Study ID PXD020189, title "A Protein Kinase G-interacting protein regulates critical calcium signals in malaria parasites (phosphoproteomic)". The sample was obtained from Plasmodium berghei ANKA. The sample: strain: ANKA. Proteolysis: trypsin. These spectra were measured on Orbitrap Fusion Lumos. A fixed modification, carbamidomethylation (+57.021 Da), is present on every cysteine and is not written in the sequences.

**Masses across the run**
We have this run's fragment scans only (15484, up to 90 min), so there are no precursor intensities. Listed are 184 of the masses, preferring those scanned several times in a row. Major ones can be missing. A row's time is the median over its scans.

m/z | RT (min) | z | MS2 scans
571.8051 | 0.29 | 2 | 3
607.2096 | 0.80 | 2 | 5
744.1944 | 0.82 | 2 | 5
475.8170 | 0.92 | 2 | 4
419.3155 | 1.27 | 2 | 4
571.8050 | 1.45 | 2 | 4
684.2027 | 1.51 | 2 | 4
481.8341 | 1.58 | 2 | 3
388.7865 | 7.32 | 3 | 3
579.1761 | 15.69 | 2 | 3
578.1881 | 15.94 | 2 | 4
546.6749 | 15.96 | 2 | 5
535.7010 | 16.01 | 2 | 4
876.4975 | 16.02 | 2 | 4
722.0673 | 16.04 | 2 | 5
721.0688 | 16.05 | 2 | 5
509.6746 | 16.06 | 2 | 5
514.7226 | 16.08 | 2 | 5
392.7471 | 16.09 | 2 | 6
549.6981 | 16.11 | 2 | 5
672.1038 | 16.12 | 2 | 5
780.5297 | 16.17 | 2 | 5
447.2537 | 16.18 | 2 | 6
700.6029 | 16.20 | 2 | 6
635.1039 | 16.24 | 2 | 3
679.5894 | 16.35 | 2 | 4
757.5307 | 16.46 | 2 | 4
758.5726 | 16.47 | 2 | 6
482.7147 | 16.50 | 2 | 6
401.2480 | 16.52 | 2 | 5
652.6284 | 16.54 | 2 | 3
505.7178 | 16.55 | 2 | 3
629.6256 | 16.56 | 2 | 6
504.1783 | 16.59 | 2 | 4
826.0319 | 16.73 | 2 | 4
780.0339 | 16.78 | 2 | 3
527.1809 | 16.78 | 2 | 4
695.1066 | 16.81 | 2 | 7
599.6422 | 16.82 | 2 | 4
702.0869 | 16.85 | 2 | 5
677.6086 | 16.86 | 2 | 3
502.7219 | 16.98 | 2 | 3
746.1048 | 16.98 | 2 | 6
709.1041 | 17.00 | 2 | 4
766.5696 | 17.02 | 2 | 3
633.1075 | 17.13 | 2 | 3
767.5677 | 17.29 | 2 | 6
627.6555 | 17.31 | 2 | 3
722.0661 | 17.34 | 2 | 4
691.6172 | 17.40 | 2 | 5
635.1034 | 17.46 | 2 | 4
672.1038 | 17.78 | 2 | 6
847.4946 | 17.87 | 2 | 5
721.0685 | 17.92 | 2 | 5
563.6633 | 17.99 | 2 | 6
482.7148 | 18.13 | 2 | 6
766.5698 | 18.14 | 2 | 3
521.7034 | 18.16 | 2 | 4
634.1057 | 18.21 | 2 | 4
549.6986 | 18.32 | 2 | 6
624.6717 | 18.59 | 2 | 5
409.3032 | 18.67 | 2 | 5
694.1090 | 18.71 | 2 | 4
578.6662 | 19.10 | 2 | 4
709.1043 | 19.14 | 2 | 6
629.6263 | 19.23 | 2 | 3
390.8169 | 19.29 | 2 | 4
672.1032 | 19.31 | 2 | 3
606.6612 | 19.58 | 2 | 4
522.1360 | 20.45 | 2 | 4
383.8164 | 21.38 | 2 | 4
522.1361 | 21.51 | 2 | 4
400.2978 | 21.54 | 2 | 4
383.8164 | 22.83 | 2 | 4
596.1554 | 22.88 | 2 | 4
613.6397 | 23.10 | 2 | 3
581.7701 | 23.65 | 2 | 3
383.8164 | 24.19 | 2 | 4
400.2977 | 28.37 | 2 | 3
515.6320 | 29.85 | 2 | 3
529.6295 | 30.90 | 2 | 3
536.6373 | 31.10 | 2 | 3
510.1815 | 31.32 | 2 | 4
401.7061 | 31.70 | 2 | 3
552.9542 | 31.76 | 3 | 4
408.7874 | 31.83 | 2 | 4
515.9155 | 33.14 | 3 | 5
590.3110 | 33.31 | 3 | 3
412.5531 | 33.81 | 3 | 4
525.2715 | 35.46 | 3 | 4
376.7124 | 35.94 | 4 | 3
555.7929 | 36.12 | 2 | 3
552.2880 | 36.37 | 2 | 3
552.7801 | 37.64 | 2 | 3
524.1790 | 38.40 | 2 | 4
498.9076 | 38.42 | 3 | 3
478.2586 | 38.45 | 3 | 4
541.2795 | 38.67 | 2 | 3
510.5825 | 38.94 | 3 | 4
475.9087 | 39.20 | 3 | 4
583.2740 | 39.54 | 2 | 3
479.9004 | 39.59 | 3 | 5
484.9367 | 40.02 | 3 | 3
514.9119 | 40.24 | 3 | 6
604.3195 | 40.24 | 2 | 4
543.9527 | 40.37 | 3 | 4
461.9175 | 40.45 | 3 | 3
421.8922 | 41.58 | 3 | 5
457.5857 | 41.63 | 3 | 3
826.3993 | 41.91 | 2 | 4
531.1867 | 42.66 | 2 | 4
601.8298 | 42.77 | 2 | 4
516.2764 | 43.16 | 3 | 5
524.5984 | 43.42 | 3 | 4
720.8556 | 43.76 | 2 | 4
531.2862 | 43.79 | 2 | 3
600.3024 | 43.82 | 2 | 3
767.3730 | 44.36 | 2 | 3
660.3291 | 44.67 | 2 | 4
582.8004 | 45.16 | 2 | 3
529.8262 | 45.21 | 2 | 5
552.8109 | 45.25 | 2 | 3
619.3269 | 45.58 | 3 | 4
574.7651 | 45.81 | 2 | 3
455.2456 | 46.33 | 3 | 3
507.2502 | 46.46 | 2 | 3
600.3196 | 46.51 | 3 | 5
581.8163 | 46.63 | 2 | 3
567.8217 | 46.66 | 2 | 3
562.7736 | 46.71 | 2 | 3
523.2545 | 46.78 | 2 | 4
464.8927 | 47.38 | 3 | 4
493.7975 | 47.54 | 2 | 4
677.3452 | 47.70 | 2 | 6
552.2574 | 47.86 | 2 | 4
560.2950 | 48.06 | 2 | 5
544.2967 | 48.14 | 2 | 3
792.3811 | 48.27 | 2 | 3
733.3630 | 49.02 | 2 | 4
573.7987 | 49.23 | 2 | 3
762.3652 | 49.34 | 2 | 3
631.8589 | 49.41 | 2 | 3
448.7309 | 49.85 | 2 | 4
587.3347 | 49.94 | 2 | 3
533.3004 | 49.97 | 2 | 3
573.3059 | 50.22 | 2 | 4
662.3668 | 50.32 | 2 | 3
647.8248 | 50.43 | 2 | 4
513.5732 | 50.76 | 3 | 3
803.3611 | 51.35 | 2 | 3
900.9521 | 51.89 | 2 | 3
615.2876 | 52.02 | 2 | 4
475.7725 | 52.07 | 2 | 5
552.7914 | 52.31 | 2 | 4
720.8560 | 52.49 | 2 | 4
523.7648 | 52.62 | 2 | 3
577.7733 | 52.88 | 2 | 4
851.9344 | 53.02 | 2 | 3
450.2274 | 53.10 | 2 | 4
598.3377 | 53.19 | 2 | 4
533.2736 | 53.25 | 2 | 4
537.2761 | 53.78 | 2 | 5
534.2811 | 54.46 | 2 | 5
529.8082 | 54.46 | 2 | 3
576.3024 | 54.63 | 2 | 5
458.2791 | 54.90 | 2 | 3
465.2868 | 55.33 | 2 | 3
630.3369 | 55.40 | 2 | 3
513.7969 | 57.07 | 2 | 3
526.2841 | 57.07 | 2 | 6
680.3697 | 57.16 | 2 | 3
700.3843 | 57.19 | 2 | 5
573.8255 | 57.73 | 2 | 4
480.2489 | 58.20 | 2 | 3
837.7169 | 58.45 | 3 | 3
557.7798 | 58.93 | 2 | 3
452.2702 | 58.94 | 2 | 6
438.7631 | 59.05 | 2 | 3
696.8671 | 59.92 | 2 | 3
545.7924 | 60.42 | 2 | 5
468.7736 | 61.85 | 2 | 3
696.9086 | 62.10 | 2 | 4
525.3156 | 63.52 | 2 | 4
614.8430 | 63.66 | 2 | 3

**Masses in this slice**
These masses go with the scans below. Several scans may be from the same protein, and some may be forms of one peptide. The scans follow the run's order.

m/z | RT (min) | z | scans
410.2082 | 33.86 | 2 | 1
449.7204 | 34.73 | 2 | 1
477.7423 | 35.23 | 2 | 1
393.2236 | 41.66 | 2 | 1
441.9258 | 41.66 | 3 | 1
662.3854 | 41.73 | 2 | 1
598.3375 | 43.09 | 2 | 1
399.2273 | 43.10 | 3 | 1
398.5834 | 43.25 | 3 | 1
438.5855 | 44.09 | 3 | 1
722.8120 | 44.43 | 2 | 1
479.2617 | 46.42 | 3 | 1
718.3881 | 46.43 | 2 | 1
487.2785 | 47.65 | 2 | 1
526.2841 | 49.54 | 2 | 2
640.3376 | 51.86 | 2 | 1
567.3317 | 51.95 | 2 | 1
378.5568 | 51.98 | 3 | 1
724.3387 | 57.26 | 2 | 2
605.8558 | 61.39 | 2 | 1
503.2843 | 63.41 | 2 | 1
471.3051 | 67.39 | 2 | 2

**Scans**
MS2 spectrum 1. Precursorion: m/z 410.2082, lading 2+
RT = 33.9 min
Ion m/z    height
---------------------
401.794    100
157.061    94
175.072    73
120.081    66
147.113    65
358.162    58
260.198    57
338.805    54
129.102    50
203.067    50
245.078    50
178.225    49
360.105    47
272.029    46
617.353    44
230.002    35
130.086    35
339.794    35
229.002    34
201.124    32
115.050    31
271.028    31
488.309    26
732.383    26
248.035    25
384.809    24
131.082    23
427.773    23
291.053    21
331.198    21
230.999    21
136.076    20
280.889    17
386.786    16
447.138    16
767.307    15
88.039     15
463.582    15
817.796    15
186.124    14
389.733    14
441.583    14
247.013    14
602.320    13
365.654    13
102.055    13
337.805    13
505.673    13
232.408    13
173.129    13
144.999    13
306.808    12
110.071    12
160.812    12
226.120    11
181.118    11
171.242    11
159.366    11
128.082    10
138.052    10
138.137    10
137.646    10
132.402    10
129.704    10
Candidate sequences:
1. SDEDIIK (confidence 99%)
Marked peaks: 147.113 y1; 260.198 y2; 488.309 y4; 617.353 y5; 732.383 y6; 203.067 b2; 447.138 b4; 129.102 y1-H2O; 130.086 y1-NH3; 175.072 a2; 358.162 int EDI; 360.105 int DED; 88.039 imm. D; 102.055 imm. E

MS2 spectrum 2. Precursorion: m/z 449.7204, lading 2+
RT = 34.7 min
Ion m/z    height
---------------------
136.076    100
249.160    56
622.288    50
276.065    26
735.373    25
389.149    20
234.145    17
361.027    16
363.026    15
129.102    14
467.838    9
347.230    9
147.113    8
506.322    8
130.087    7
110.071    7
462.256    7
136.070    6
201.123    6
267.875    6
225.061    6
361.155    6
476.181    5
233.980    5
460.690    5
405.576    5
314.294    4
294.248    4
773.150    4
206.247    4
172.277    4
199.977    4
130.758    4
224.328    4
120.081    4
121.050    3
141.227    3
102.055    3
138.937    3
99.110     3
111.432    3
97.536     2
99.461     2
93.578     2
Candidate sequences:
1. YICDISK (confidence 99%)
Marked peaks: 147.113 y1; 234.145 y2; 347.230 y3; 462.256 y4; 622.288 y5; 735.373 y6; 129.102 y1-H2O; 130.087 y1-NH3; 249.160 a2; 201.123 int IS; 276.065 int CD; 389.149 int ICD; 476.181 int CDIS; 136.076 imm. Y

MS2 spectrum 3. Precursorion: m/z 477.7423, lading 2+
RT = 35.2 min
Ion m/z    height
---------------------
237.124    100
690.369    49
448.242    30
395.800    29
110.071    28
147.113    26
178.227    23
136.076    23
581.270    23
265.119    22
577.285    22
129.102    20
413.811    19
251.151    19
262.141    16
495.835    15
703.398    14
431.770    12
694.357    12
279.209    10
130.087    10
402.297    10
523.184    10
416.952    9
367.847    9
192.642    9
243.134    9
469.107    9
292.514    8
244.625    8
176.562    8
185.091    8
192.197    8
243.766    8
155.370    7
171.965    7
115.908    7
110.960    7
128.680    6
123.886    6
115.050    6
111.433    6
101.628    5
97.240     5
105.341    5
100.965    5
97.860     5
Candidate sequences:
1. TYIESVDK (confidence 99%)
Marked peaks: 147.113 y1; 262.141 y2; 448.242 y4; 577.285 y5; 690.369 y6; 265.119 b2; 129.102 y1-H2O; 130.087 y1-NH3; 237.124 a2; 243.134 int IE; 136.076 imm. Y

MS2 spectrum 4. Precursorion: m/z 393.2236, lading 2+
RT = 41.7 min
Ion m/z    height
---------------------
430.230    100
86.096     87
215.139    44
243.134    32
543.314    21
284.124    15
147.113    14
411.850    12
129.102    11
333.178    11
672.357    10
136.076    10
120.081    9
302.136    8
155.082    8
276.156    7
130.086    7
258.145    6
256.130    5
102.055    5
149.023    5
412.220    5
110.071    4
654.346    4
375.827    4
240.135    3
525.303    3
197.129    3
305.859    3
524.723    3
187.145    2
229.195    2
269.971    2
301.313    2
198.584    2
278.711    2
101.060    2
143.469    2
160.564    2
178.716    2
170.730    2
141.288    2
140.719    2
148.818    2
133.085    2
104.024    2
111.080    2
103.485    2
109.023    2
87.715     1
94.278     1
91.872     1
Candidate sequences:
1. IEIPGEK (confidence 99%)
Marked peaks: 147.113 y1; 276.156 y2; 333.178 y3; 430.230 y4; 543.314 y5; 672.357 y6; 243.134 b2; 129.102 y1-H2O; 130.086 y1-NH3; 258.145 y2-H2O; 412.220 y4-H2O; 525.303 y5-H2O; 654.346 y6-H2O; 215.139 a2; 155.082 int PG; 284.124 int PGE; 86.096 imm. L/I; 102.055 imm. E

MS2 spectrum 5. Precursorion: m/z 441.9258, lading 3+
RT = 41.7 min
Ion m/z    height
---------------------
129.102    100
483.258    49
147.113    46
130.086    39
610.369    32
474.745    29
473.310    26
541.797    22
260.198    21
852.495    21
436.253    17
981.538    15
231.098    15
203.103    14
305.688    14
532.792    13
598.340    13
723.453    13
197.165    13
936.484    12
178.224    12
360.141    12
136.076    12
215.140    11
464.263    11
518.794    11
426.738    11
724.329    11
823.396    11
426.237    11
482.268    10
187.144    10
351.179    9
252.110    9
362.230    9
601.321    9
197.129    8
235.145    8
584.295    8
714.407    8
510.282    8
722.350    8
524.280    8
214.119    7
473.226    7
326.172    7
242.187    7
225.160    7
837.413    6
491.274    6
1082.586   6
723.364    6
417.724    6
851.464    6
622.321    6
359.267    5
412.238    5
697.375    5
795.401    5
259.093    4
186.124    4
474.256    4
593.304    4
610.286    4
Candidate sequences:
1. KLTEEIHNVLK (confidence 99%)
Marked peaks: 147.113 y1; 260.198 y2; 359.267 y3; 473.310 y4; 610.369 y5; 305.688 y5 2+; 723.453 y6; 362.230 y6 2+; 852.495 y7; 981.538 y8; 491.274 y8 2+; 1082.586 y9; 541.797 y9 2+; 598.340 y10 2+; 242.187 b2; 601.321 b5; 714.407 b6; 851.464 b7; 426.237 b7 2+; 483.258 b8 2+; 532.792 b9 2+; 129.102 y1-H2O; 130.086 y1-NH3; 482.268 y8-H2O 2+; 225.160 b2-NH3; 584.295 b5-NH3; 697.375 b6-NH3; 417.724 b7-NH3 2+; 474.256 b8-H2O 2+; 474.745 b8-NH3 2+; 524.280 b9-NH3 2+; 436.253 prec-NH3 3+; 186.124 int NV-CO; 187.144 int LT-CO; 197.129 int LT-H2O; 203.103 int TE-CO; 214.119 int NV; 215.140 int LT; 231.098 int TE; 252.110 int HN; 259.093 int EE; 351.179 int HNV; 360.141 int TEE; 464.263 int IHNV; 473.226 int LTEE; 426.738 b7 2+ iso1

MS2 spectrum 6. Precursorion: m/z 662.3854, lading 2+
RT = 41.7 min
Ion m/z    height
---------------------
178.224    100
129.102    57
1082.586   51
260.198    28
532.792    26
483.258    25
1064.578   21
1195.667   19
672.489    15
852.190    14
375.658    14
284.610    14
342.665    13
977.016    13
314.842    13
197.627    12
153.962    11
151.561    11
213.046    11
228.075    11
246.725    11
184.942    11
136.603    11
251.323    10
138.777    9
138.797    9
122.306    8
Same neutral mass as scan 5, in a different charge state and at about the same time. The peaks in common include scan 5's b8 2+, b9 2+, y2 and y9.
Candidate sequences:
1. KLTEEIHNVLK (confidence 90%)
Marked peaks: 260.198 y2; 1082.586 y9; 1195.667 y10; 483.258 b8 2+; 1064.578 b9; 532.792 b9 2+; 129.102 y1-H2O

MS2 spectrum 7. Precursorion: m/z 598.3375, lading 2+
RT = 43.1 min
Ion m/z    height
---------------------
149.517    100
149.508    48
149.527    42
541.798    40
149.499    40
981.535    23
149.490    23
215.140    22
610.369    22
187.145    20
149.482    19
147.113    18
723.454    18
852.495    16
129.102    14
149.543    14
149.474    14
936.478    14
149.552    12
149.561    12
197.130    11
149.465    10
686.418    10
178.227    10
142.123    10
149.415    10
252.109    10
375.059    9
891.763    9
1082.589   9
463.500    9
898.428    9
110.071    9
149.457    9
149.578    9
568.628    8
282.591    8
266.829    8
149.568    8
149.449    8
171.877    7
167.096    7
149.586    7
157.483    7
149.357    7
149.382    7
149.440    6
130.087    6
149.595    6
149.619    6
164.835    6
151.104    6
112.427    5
Relative to scan 5, the neutral mass is about 128.10 Da lighter. Shared peaks include that scan's y1, y5, y6, y7, y8, y9 and y9 2+.
Candidate sequences:
1. LTEEIHNVLK (confidence 99%)
Marked peaks: 147.113 y1; 610.369 y5; 723.454 y6; 852.495 y7; 981.535 y8; 1082.589 y9; 541.798 y9 2+; 215.140 b2; 936.478 b8; 129.102 y1-H2O; 130.087 y1-NH3; 197.130 b2-H2O; 187.145 a2; 110.071 imm. H

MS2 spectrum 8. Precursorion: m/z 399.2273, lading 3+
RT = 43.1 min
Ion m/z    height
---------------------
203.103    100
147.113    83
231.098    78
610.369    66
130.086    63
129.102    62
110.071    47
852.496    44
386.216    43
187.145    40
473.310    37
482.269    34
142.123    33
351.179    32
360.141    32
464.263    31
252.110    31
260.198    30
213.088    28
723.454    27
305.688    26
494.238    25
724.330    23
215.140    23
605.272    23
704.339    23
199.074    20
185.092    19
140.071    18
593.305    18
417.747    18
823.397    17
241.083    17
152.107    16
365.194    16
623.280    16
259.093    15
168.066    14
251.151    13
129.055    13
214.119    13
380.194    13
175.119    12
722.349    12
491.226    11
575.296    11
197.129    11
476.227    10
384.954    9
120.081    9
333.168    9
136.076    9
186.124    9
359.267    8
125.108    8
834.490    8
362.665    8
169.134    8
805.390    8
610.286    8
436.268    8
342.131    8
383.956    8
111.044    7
Same neutral mass as scan 7, in a different charge state and at about the same time. The peaks in common include scan 7's b2, y1, y5, y6 and y7.
Candidate sequences:
1. LTEEIHNVLK (confidence 99%)
Marked peaks: 147.113 y1; 260.198 y2; 359.267 y3; 473.310 y4; 610.369 y5; 305.688 y5 2+; 723.454 y6; 852.496 y7; 215.140 b2; 129.102 y1-H2O; 130.086 y1-NH3; 834.490 y7-H2O; 417.747 y7-H2O 2+; 482.269 y8-H2O 2+; 197.129 b2-H2O; 187.145 a2; 342.131 int TEE-H2O; 351.179 int HNV; 360.141 int TEE; 365.194 int IHN; 380.194 int EIH; 464.263 int IHNV; 494.238 int EIHN; 110.071 imm. H

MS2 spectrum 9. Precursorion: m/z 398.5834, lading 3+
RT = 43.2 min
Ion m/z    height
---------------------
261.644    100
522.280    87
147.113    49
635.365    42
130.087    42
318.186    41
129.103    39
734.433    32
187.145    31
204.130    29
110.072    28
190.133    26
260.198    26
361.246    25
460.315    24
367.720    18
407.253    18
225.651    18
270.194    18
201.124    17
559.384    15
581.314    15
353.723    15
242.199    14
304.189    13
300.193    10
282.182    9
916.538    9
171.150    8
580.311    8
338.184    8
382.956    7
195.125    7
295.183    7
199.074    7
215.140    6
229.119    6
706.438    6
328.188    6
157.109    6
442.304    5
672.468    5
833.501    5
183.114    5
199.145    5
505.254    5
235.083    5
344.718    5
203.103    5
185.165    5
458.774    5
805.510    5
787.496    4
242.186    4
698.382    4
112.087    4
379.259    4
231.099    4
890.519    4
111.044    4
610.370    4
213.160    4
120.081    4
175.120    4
Candidate sequences:
1. RIHDLVVTLK (confidence 99%)
Marked peaks: 147.113 y1; 260.198 y2; 361.246 y3; 460.315 y4; 559.384 y5; 672.468 y6; 787.496 y7; 270.194 b2; 407.253 b3; 204.130 b3 2+; 522.280 b4; 261.644 b4 2+; 635.365 b5; 318.186 b5 2+; 734.433 b6; 367.720 b6 2+; 833.501 b7; 129.103 y1-H2O; 130.087 y1-NH3; 242.186 y2-H2O; 442.304 y4-H2O; 195.125 b3-H2O 2+; 505.254 b4-NH3; 916.538 b8-H2O; 458.774 b8-H2O 2+; 242.199 a2; 379.259 a3; 706.438 a6; 805.510 a7; 171.150 int VV-CO; 183.114 int VT-H2O; 185.165 int LV-CO; 187.145 int TL-CO; 199.145 int VV; 201.124 int VT; 213.160 int LV; 215.140 int TL; 229.119 int DL; 282.182 int VVT-H2O; 300.193 int VVT; 328.188 int DLV; 110.072 imm. H; 112.087 imm. R-NH3

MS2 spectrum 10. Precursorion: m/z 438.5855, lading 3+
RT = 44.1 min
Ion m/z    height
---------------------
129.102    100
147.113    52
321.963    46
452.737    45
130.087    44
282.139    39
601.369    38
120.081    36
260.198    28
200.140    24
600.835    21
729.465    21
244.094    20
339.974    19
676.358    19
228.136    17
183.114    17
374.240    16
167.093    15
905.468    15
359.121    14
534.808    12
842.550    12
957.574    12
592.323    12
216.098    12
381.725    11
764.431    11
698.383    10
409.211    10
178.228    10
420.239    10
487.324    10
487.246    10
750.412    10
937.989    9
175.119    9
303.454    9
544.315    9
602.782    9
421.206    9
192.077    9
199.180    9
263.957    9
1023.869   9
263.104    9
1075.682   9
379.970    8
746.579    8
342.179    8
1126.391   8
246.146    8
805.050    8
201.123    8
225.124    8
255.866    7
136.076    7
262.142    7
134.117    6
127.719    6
Candidate sequences:
1. LNEDLKNINIK (confidence 99%)
Marked peaks: 147.113 y1; 260.198 y2; 374.240 y3; 487.324 y4; 601.369 y5; 729.465 y6; 842.550 y7; 957.574 y8; 600.835 y10 2+; 228.136 b2; 129.102 y1-H2O; 130.087 y1-NH3; 534.808 y9-H2O 2+; 592.323 y10-NH3 2+; 200.140 a2; 342.179 int NIN; 359.121 int NED

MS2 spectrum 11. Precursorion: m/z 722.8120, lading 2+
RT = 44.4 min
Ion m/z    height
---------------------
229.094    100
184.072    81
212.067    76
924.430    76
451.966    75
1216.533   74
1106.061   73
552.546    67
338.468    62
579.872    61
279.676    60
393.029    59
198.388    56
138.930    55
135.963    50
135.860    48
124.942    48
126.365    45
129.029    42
Candidate sequences:
1. NNYENCNEFLK (confidence 60%)
2. none of these (confidence 40%)
Marked peaks: 924.430 y7; 1216.533 y9; 229.094 b2; 212.067 b2-NH3

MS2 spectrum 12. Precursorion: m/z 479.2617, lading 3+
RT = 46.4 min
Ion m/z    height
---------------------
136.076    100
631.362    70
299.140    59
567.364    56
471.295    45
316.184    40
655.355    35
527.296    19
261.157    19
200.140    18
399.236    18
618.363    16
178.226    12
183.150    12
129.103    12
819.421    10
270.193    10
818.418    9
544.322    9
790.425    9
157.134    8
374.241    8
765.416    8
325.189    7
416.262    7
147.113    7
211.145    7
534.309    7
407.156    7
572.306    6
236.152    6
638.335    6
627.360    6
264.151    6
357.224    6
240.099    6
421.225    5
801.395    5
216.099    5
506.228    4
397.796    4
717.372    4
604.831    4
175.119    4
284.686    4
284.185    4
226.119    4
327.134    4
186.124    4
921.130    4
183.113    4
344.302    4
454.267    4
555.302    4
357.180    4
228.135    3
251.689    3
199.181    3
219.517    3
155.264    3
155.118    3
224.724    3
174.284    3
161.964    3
Candidate sequences:
1. RIEQQYFPLNK (confidence 99%)
Marked peaks: 147.113 y1; 261.157 y2; 374.241 y3; 471.295 y4; 236.152 y4 2+; 618.363 y5; 270.193 b2; 399.236 b3; 527.296 b4; 264.151 b4 2+; 655.355 b5; 818.418 b6; 129.103 y1-H2O; 454.267 y4-NH3; 801.395 b6-NH3; 627.360 a5; 790.425 a6; 325.189 int PLN; 136.076 imm. Y; 819.421 b6 iso1

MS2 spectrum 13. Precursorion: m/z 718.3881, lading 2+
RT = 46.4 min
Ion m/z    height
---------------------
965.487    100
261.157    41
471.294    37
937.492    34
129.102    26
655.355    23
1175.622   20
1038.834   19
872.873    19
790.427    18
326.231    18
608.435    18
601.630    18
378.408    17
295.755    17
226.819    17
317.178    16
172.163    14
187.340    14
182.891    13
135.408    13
Same neutral mass as scan 12, in a different charge state and at about the same time. The peaks in common include scan 12's b5, y2 and y4.
Candidate sequences:
1. RIEQQYFPLNK (confidence 90%)
Marked peaks: 261.157 y2; 471.294 y4; 655.355 b5; 965.487 b7; 1175.622 b9; 129.102 y1-H2O; 937.492 a7

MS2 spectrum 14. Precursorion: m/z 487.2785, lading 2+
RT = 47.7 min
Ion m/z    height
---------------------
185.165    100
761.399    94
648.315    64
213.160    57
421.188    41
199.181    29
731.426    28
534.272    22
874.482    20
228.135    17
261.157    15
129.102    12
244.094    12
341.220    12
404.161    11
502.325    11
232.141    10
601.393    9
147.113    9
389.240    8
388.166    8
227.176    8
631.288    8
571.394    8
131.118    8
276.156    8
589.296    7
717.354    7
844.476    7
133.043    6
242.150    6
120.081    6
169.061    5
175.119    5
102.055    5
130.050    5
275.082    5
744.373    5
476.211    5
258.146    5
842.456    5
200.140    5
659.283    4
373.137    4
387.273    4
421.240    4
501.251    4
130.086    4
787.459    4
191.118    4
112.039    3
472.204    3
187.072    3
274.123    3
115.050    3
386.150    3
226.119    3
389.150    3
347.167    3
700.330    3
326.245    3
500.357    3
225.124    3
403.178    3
Candidate sequences:
1. VLINICNK (confidence 99%)
Marked peaks: 147.113 y1; 261.157 y2; 421.188 y3; 534.272 y4; 648.315 y5; 761.399 y6; 874.482 y7; 213.160 b2; 326.245 b3; 129.102 y1-H2O; 130.086 y1-NH3; 403.178 y3-H2O; 404.161 y3-NH3; 631.288 y5-NH3; 744.373 y6-NH3; 185.165 a2; 199.181 int LI-CO; 200.140 int IN-CO; 227.176 int LI; 228.135 int IN; 274.123 int IC; 275.082 int CN; 341.220 int LIN; 388.166 int NIC; 501.251 int INIC; 133.043 imm. C(cam)

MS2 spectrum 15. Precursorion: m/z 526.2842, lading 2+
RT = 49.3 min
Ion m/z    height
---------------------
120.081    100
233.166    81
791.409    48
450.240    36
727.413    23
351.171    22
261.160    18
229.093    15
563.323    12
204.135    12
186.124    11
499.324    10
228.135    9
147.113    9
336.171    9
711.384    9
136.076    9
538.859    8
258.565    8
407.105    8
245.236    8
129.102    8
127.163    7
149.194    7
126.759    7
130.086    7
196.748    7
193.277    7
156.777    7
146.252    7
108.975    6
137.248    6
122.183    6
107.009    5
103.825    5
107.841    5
Candidate sequences:
1. FLNNIVM(+15.99)GK (confidence 99%)
Marked peaks: 147.113 y1; 204.135 y2; 351.171 y3; 450.240 y4; 563.323 y5; 791.409 y7; 261.160 b2; 129.102 y1-H2O; 130.086 y1-NH3; 186.124 y2-H2O; 499.324 y5-CH4SO; 727.413 y7-CH4SO; 233.166 a2; 228.135 int LN; 229.093 int NN; 120.081 imm. F

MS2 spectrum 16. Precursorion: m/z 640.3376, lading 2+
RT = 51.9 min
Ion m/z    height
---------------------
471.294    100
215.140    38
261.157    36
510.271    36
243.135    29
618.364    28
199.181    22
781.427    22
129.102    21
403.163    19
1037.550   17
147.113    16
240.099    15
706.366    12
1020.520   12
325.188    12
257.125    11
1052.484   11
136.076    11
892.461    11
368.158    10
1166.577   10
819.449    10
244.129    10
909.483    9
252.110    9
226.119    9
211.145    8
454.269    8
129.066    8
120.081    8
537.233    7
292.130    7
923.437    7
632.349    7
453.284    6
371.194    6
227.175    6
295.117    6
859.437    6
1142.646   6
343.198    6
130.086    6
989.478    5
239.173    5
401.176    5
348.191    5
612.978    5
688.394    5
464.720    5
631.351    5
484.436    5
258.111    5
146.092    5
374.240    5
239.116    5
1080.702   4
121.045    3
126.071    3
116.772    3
Compared with scan 12, the neutral mass is about 156.10 Da lighter. The peaks in common include scan 12's y1, y2, y3, y4 and y5. Shifted by that mass: that scan's b3 to 243.135 (b2 here), b4 to 371.194 (b3 here).
Candidate sequences:
1. IEQQYFPLNK (confidence 99%)
Marked peaks: 147.113 y1; 261.157 y2; 374.240 y3; 471.294 y4; 618.364 y5; 781.427 y6; 909.483 y7; 1037.550 y8; 1166.577 y9; 243.135 b2; 371.194 b3; 129.102 y1-H2O; 130.086 y1-NH3; 244.129 y2-NH3; 453.284 y4-H2O; 454.269 y4-NH3; 892.461 y7-NH3; 1020.520 y8-NH3; 215.140 a2; 343.198 a3; 211.145 int PL; 240.099 int EQ-H2O; 257.125 int QQ; 258.111 int EQ; 292.130 int QY; 325.188 int PLN; 120.081 imm. F; 136.076 imm. Y

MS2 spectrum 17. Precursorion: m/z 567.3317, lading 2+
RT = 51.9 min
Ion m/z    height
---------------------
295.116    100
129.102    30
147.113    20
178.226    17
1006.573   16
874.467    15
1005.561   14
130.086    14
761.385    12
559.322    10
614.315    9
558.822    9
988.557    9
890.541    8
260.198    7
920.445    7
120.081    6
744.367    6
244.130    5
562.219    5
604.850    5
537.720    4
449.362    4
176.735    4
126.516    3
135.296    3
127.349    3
Candidate sequences:
1. KDEQLFLIK (confidence 99%)
Marked peaks: 147.113 y1; 260.198 y2; 890.541 y7; 1005.561 y8; 244.130 b2; 614.315 b5; 761.385 b6; 874.467 b7; 129.102 y1-H2O; 130.086 y1-NH3; 558.822 prec-NH3 2+; 120.081 imm. F; 559.322 prec-NH3 2+ iso1; 1006.573 y8 iso1

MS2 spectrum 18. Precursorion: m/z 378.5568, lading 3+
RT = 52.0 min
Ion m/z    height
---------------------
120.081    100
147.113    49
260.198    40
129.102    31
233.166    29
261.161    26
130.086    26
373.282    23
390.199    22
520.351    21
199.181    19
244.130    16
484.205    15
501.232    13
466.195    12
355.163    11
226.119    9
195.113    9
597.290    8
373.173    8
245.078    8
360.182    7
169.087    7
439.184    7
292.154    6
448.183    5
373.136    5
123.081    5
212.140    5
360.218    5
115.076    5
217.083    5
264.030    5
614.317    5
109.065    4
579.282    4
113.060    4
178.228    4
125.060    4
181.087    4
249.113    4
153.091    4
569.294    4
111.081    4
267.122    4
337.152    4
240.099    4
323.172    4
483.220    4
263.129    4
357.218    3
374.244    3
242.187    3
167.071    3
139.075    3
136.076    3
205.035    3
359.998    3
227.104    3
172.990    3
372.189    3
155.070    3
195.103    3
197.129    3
Same neutral mass as scan 17, at another charge and at about the same time. Recurring here: scan 17's b2, b5, y1 and y2.
Candidate sequences:
1. KDEQLFLIK (confidence 99%)
Marked peaks: 147.113 y1; 260.198 y2; 373.282 y3; 520.351 y4; 244.130 b2; 373.173 b3; 501.232 b4; 614.317 b5; 129.102 y1-H2O; 130.086 y1-NH3; 242.187 y2-H2O; 226.119 b2-H2O; 227.104 b2-NH3; 355.163 b3-H2O; 483.220 b4-H2O; 484.205 b4-NH3; 597.290 b5-NH3; 372.189 b6-H2O 2+; 217.083 int DE-CO; 233.166 int LF-CO; 245.078 int DE; 261.161 int LF; 373.136 int DEQ; 374.244 int LFL; 120.081 imm. F

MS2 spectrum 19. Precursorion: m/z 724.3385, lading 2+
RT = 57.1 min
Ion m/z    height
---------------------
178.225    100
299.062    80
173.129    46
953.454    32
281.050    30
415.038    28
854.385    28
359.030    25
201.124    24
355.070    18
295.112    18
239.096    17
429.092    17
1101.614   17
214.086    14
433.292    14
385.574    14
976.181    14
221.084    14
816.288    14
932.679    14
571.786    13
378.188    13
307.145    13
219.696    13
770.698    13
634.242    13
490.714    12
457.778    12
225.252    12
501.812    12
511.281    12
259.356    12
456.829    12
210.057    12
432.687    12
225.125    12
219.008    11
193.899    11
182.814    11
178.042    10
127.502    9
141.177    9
Candidate sequences:
1. SIFM(+15.99)VNSFQACK (confidence 90%)
Marked peaks: 307.145 y2; 854.385 y7; 953.454 y8; 201.124 b2; 173.129 a2

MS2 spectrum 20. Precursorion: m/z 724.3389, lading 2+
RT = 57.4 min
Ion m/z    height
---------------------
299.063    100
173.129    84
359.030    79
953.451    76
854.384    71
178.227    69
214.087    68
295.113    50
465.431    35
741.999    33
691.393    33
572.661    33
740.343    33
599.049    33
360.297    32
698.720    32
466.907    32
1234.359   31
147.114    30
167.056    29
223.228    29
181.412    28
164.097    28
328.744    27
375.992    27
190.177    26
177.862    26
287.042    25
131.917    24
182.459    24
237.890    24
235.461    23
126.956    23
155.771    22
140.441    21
Candidate sequences:
1. SIFM(+15.99)VNSFQACK (confidence 90%)
Marked peaks: 147.114 y1; 740.343 y6; 854.384 y7; 953.451 y8; 173.129 a2

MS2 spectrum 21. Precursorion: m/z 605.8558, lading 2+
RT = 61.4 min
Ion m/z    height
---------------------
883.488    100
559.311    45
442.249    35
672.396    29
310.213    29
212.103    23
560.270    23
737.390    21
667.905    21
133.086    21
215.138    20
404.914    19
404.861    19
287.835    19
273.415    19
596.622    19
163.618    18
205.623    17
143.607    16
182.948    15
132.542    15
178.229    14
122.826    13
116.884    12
Candidate sequences:
1. LTLPNLPSEVK (confidence 90%)
Marked peaks: 559.311 y5; 672.396 y6; 883.488 y8; 442.249 y8 2+; 215.138 b2; 310.213 b3-H2O; 212.103 int PN

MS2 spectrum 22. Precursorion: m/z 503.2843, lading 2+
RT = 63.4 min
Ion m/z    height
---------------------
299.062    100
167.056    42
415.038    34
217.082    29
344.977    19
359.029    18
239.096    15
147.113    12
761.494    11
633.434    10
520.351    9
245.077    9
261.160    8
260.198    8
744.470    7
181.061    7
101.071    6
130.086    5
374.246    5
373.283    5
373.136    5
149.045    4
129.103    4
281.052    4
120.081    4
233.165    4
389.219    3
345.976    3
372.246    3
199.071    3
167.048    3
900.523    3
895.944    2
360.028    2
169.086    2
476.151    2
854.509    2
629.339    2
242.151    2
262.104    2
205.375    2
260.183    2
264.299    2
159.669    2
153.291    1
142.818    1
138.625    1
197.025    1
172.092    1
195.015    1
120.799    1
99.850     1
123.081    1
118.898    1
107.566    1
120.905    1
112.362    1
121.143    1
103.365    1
Against scan 18, this peptide measures about 128.09 Da lighter. Shared peaks include that scan's y1, y2, y3 and y4. Shifted by that mass: that scan's b3 to 245.077 (b2 here), b4 to 373.136 (b3 here).
Candidate sequences:
1. DEQLFLIK (confidence 99%)
Marked peaks: 147.113 y1; 260.198 y2; 373.283 y3; 520.351 y4; 633.434 y5; 761.494 y6; 245.077 b2; 373.136 b3; 129.103 y1-H2O; 130.086 y1-NH3; 744.470 y6-NH3; 217.082 a2; 374.246 int LFL; 389.219 int QLF; 101.071 imm. Q; 120.081 imm. F

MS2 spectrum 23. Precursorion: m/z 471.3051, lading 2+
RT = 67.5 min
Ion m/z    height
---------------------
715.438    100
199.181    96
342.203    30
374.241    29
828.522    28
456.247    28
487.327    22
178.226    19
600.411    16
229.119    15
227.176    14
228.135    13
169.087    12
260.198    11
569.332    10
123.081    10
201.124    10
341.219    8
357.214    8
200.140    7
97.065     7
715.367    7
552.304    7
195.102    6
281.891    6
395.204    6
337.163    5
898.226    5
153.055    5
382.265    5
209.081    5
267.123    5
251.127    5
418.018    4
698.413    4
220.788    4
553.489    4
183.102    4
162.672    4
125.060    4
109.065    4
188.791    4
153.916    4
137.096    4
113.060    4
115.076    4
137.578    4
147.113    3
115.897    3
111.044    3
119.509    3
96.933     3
Candidate sequences:
1. IIDILNLK (confidence 99%)
Marked peaks: 147.113 y1; 260.198 y2; 374.241 y3; 487.327 y4; 600.411 y5; 715.438 y6; 828.522 y7; 227.176 b2; 342.203 b3; 357.214 y3-NH3; 698.413 y6-NH3; 199.181 a2; 200.140 int LN-CO; 201.124 int ID-CO; 228.135 int LN; 229.119 int ID; 341.219 int ILN; 456.247 int DILN

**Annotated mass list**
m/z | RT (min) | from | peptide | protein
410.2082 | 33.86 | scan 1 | SDEDIIK | Dynein heavy chain, putative (A0A509AIQ6)
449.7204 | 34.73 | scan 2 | YICDISK | Dynein heavy chain, putative (A0A509AIQ6)
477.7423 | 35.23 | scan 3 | TYIESVDK | Dynein heavy chain, putative (A0A509AIQ6)
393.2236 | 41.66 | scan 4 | IEIPGEK | Dynein heavy chain, putative (A0A509AIQ6)
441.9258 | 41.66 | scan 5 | KLTEEIHNVLK | Dynein heavy chain, putative (A0A509AIQ6)
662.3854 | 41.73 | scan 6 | KLTEEIHNVLK | Dynein heavy chain, putative (A0A509AIQ6)
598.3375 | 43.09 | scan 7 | LTEEIHNVLK | Dynein heavy chain, putative (A0A509AIQ6)
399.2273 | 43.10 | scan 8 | LTEEIHNVLK | Dynein heavy chain, putative (A0A509AIQ6)
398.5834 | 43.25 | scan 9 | RIHDLVVTLK | Dynein heavy chain, putative (A0A509AIQ6)
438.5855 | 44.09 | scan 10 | LNEDLKNINIK | Dynein heavy chain, putative (A0A509AIQ6)
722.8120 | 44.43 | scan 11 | NNYENCNEFLK (uncertain) | Dynein heavy chain, putative (A0A509AIQ6), if the peptide is right
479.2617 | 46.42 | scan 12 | RIEQQYFPLNK | Dynein heavy chain, putative (A0A509AIQ6)
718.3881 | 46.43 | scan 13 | RIEQQYFPLNK | Dynein heavy chain, putative (A0A509AIQ6)
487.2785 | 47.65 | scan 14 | VLINICNK | Dynein heavy chain, putative (A0A509AIQ6)
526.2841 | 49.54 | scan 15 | FLNNIVM(+15.99)GK | Dynein heavy chain, putative (A0A509AIQ6)
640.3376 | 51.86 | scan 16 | IEQQYFPLNK | Dynein heavy chain, putative (A0A509AIQ6)
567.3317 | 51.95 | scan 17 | KDEQLFLIK | Dynein heavy chain, putative (A0A509AIQ6)
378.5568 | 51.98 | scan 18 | KDEQLFLIK | Dynein heavy chain, putative (A0A509AIQ6)
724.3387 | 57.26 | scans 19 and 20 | SIFM(+15.99)VNSFQACK | Dynein heavy chain, putative (A0A509AIQ6)
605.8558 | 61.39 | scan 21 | LTLPNLPSEVK | Dynein heavy chain, putative (A0A509AIQ6)
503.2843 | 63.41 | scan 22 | DEQLFLIK | Dynein heavy chain, putative (A0A509AIQ6)
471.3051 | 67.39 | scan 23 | IIDILNLK | Dynein heavy chain, putative (A0A509AIQ6)

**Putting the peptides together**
- Scans 1, 2, 3, 4, 5, 6, 7, 8, 9, 10, 12, 13, 14, 15, 16, 17, 18, 19, 20, 21, 22 and 23: 17 peptides of Dynein heavy chain, putative (PBANKA_0507300, A0A509AIQ6). These scans cover residues 45-51, 164-174, 333-340, 398-407, 464-470, 473-483, 594-605, 660-678, 699-705, 826-833, 892-902, 925-933 and 954-962 of its 5309 residues. Scan 11 may belong here too.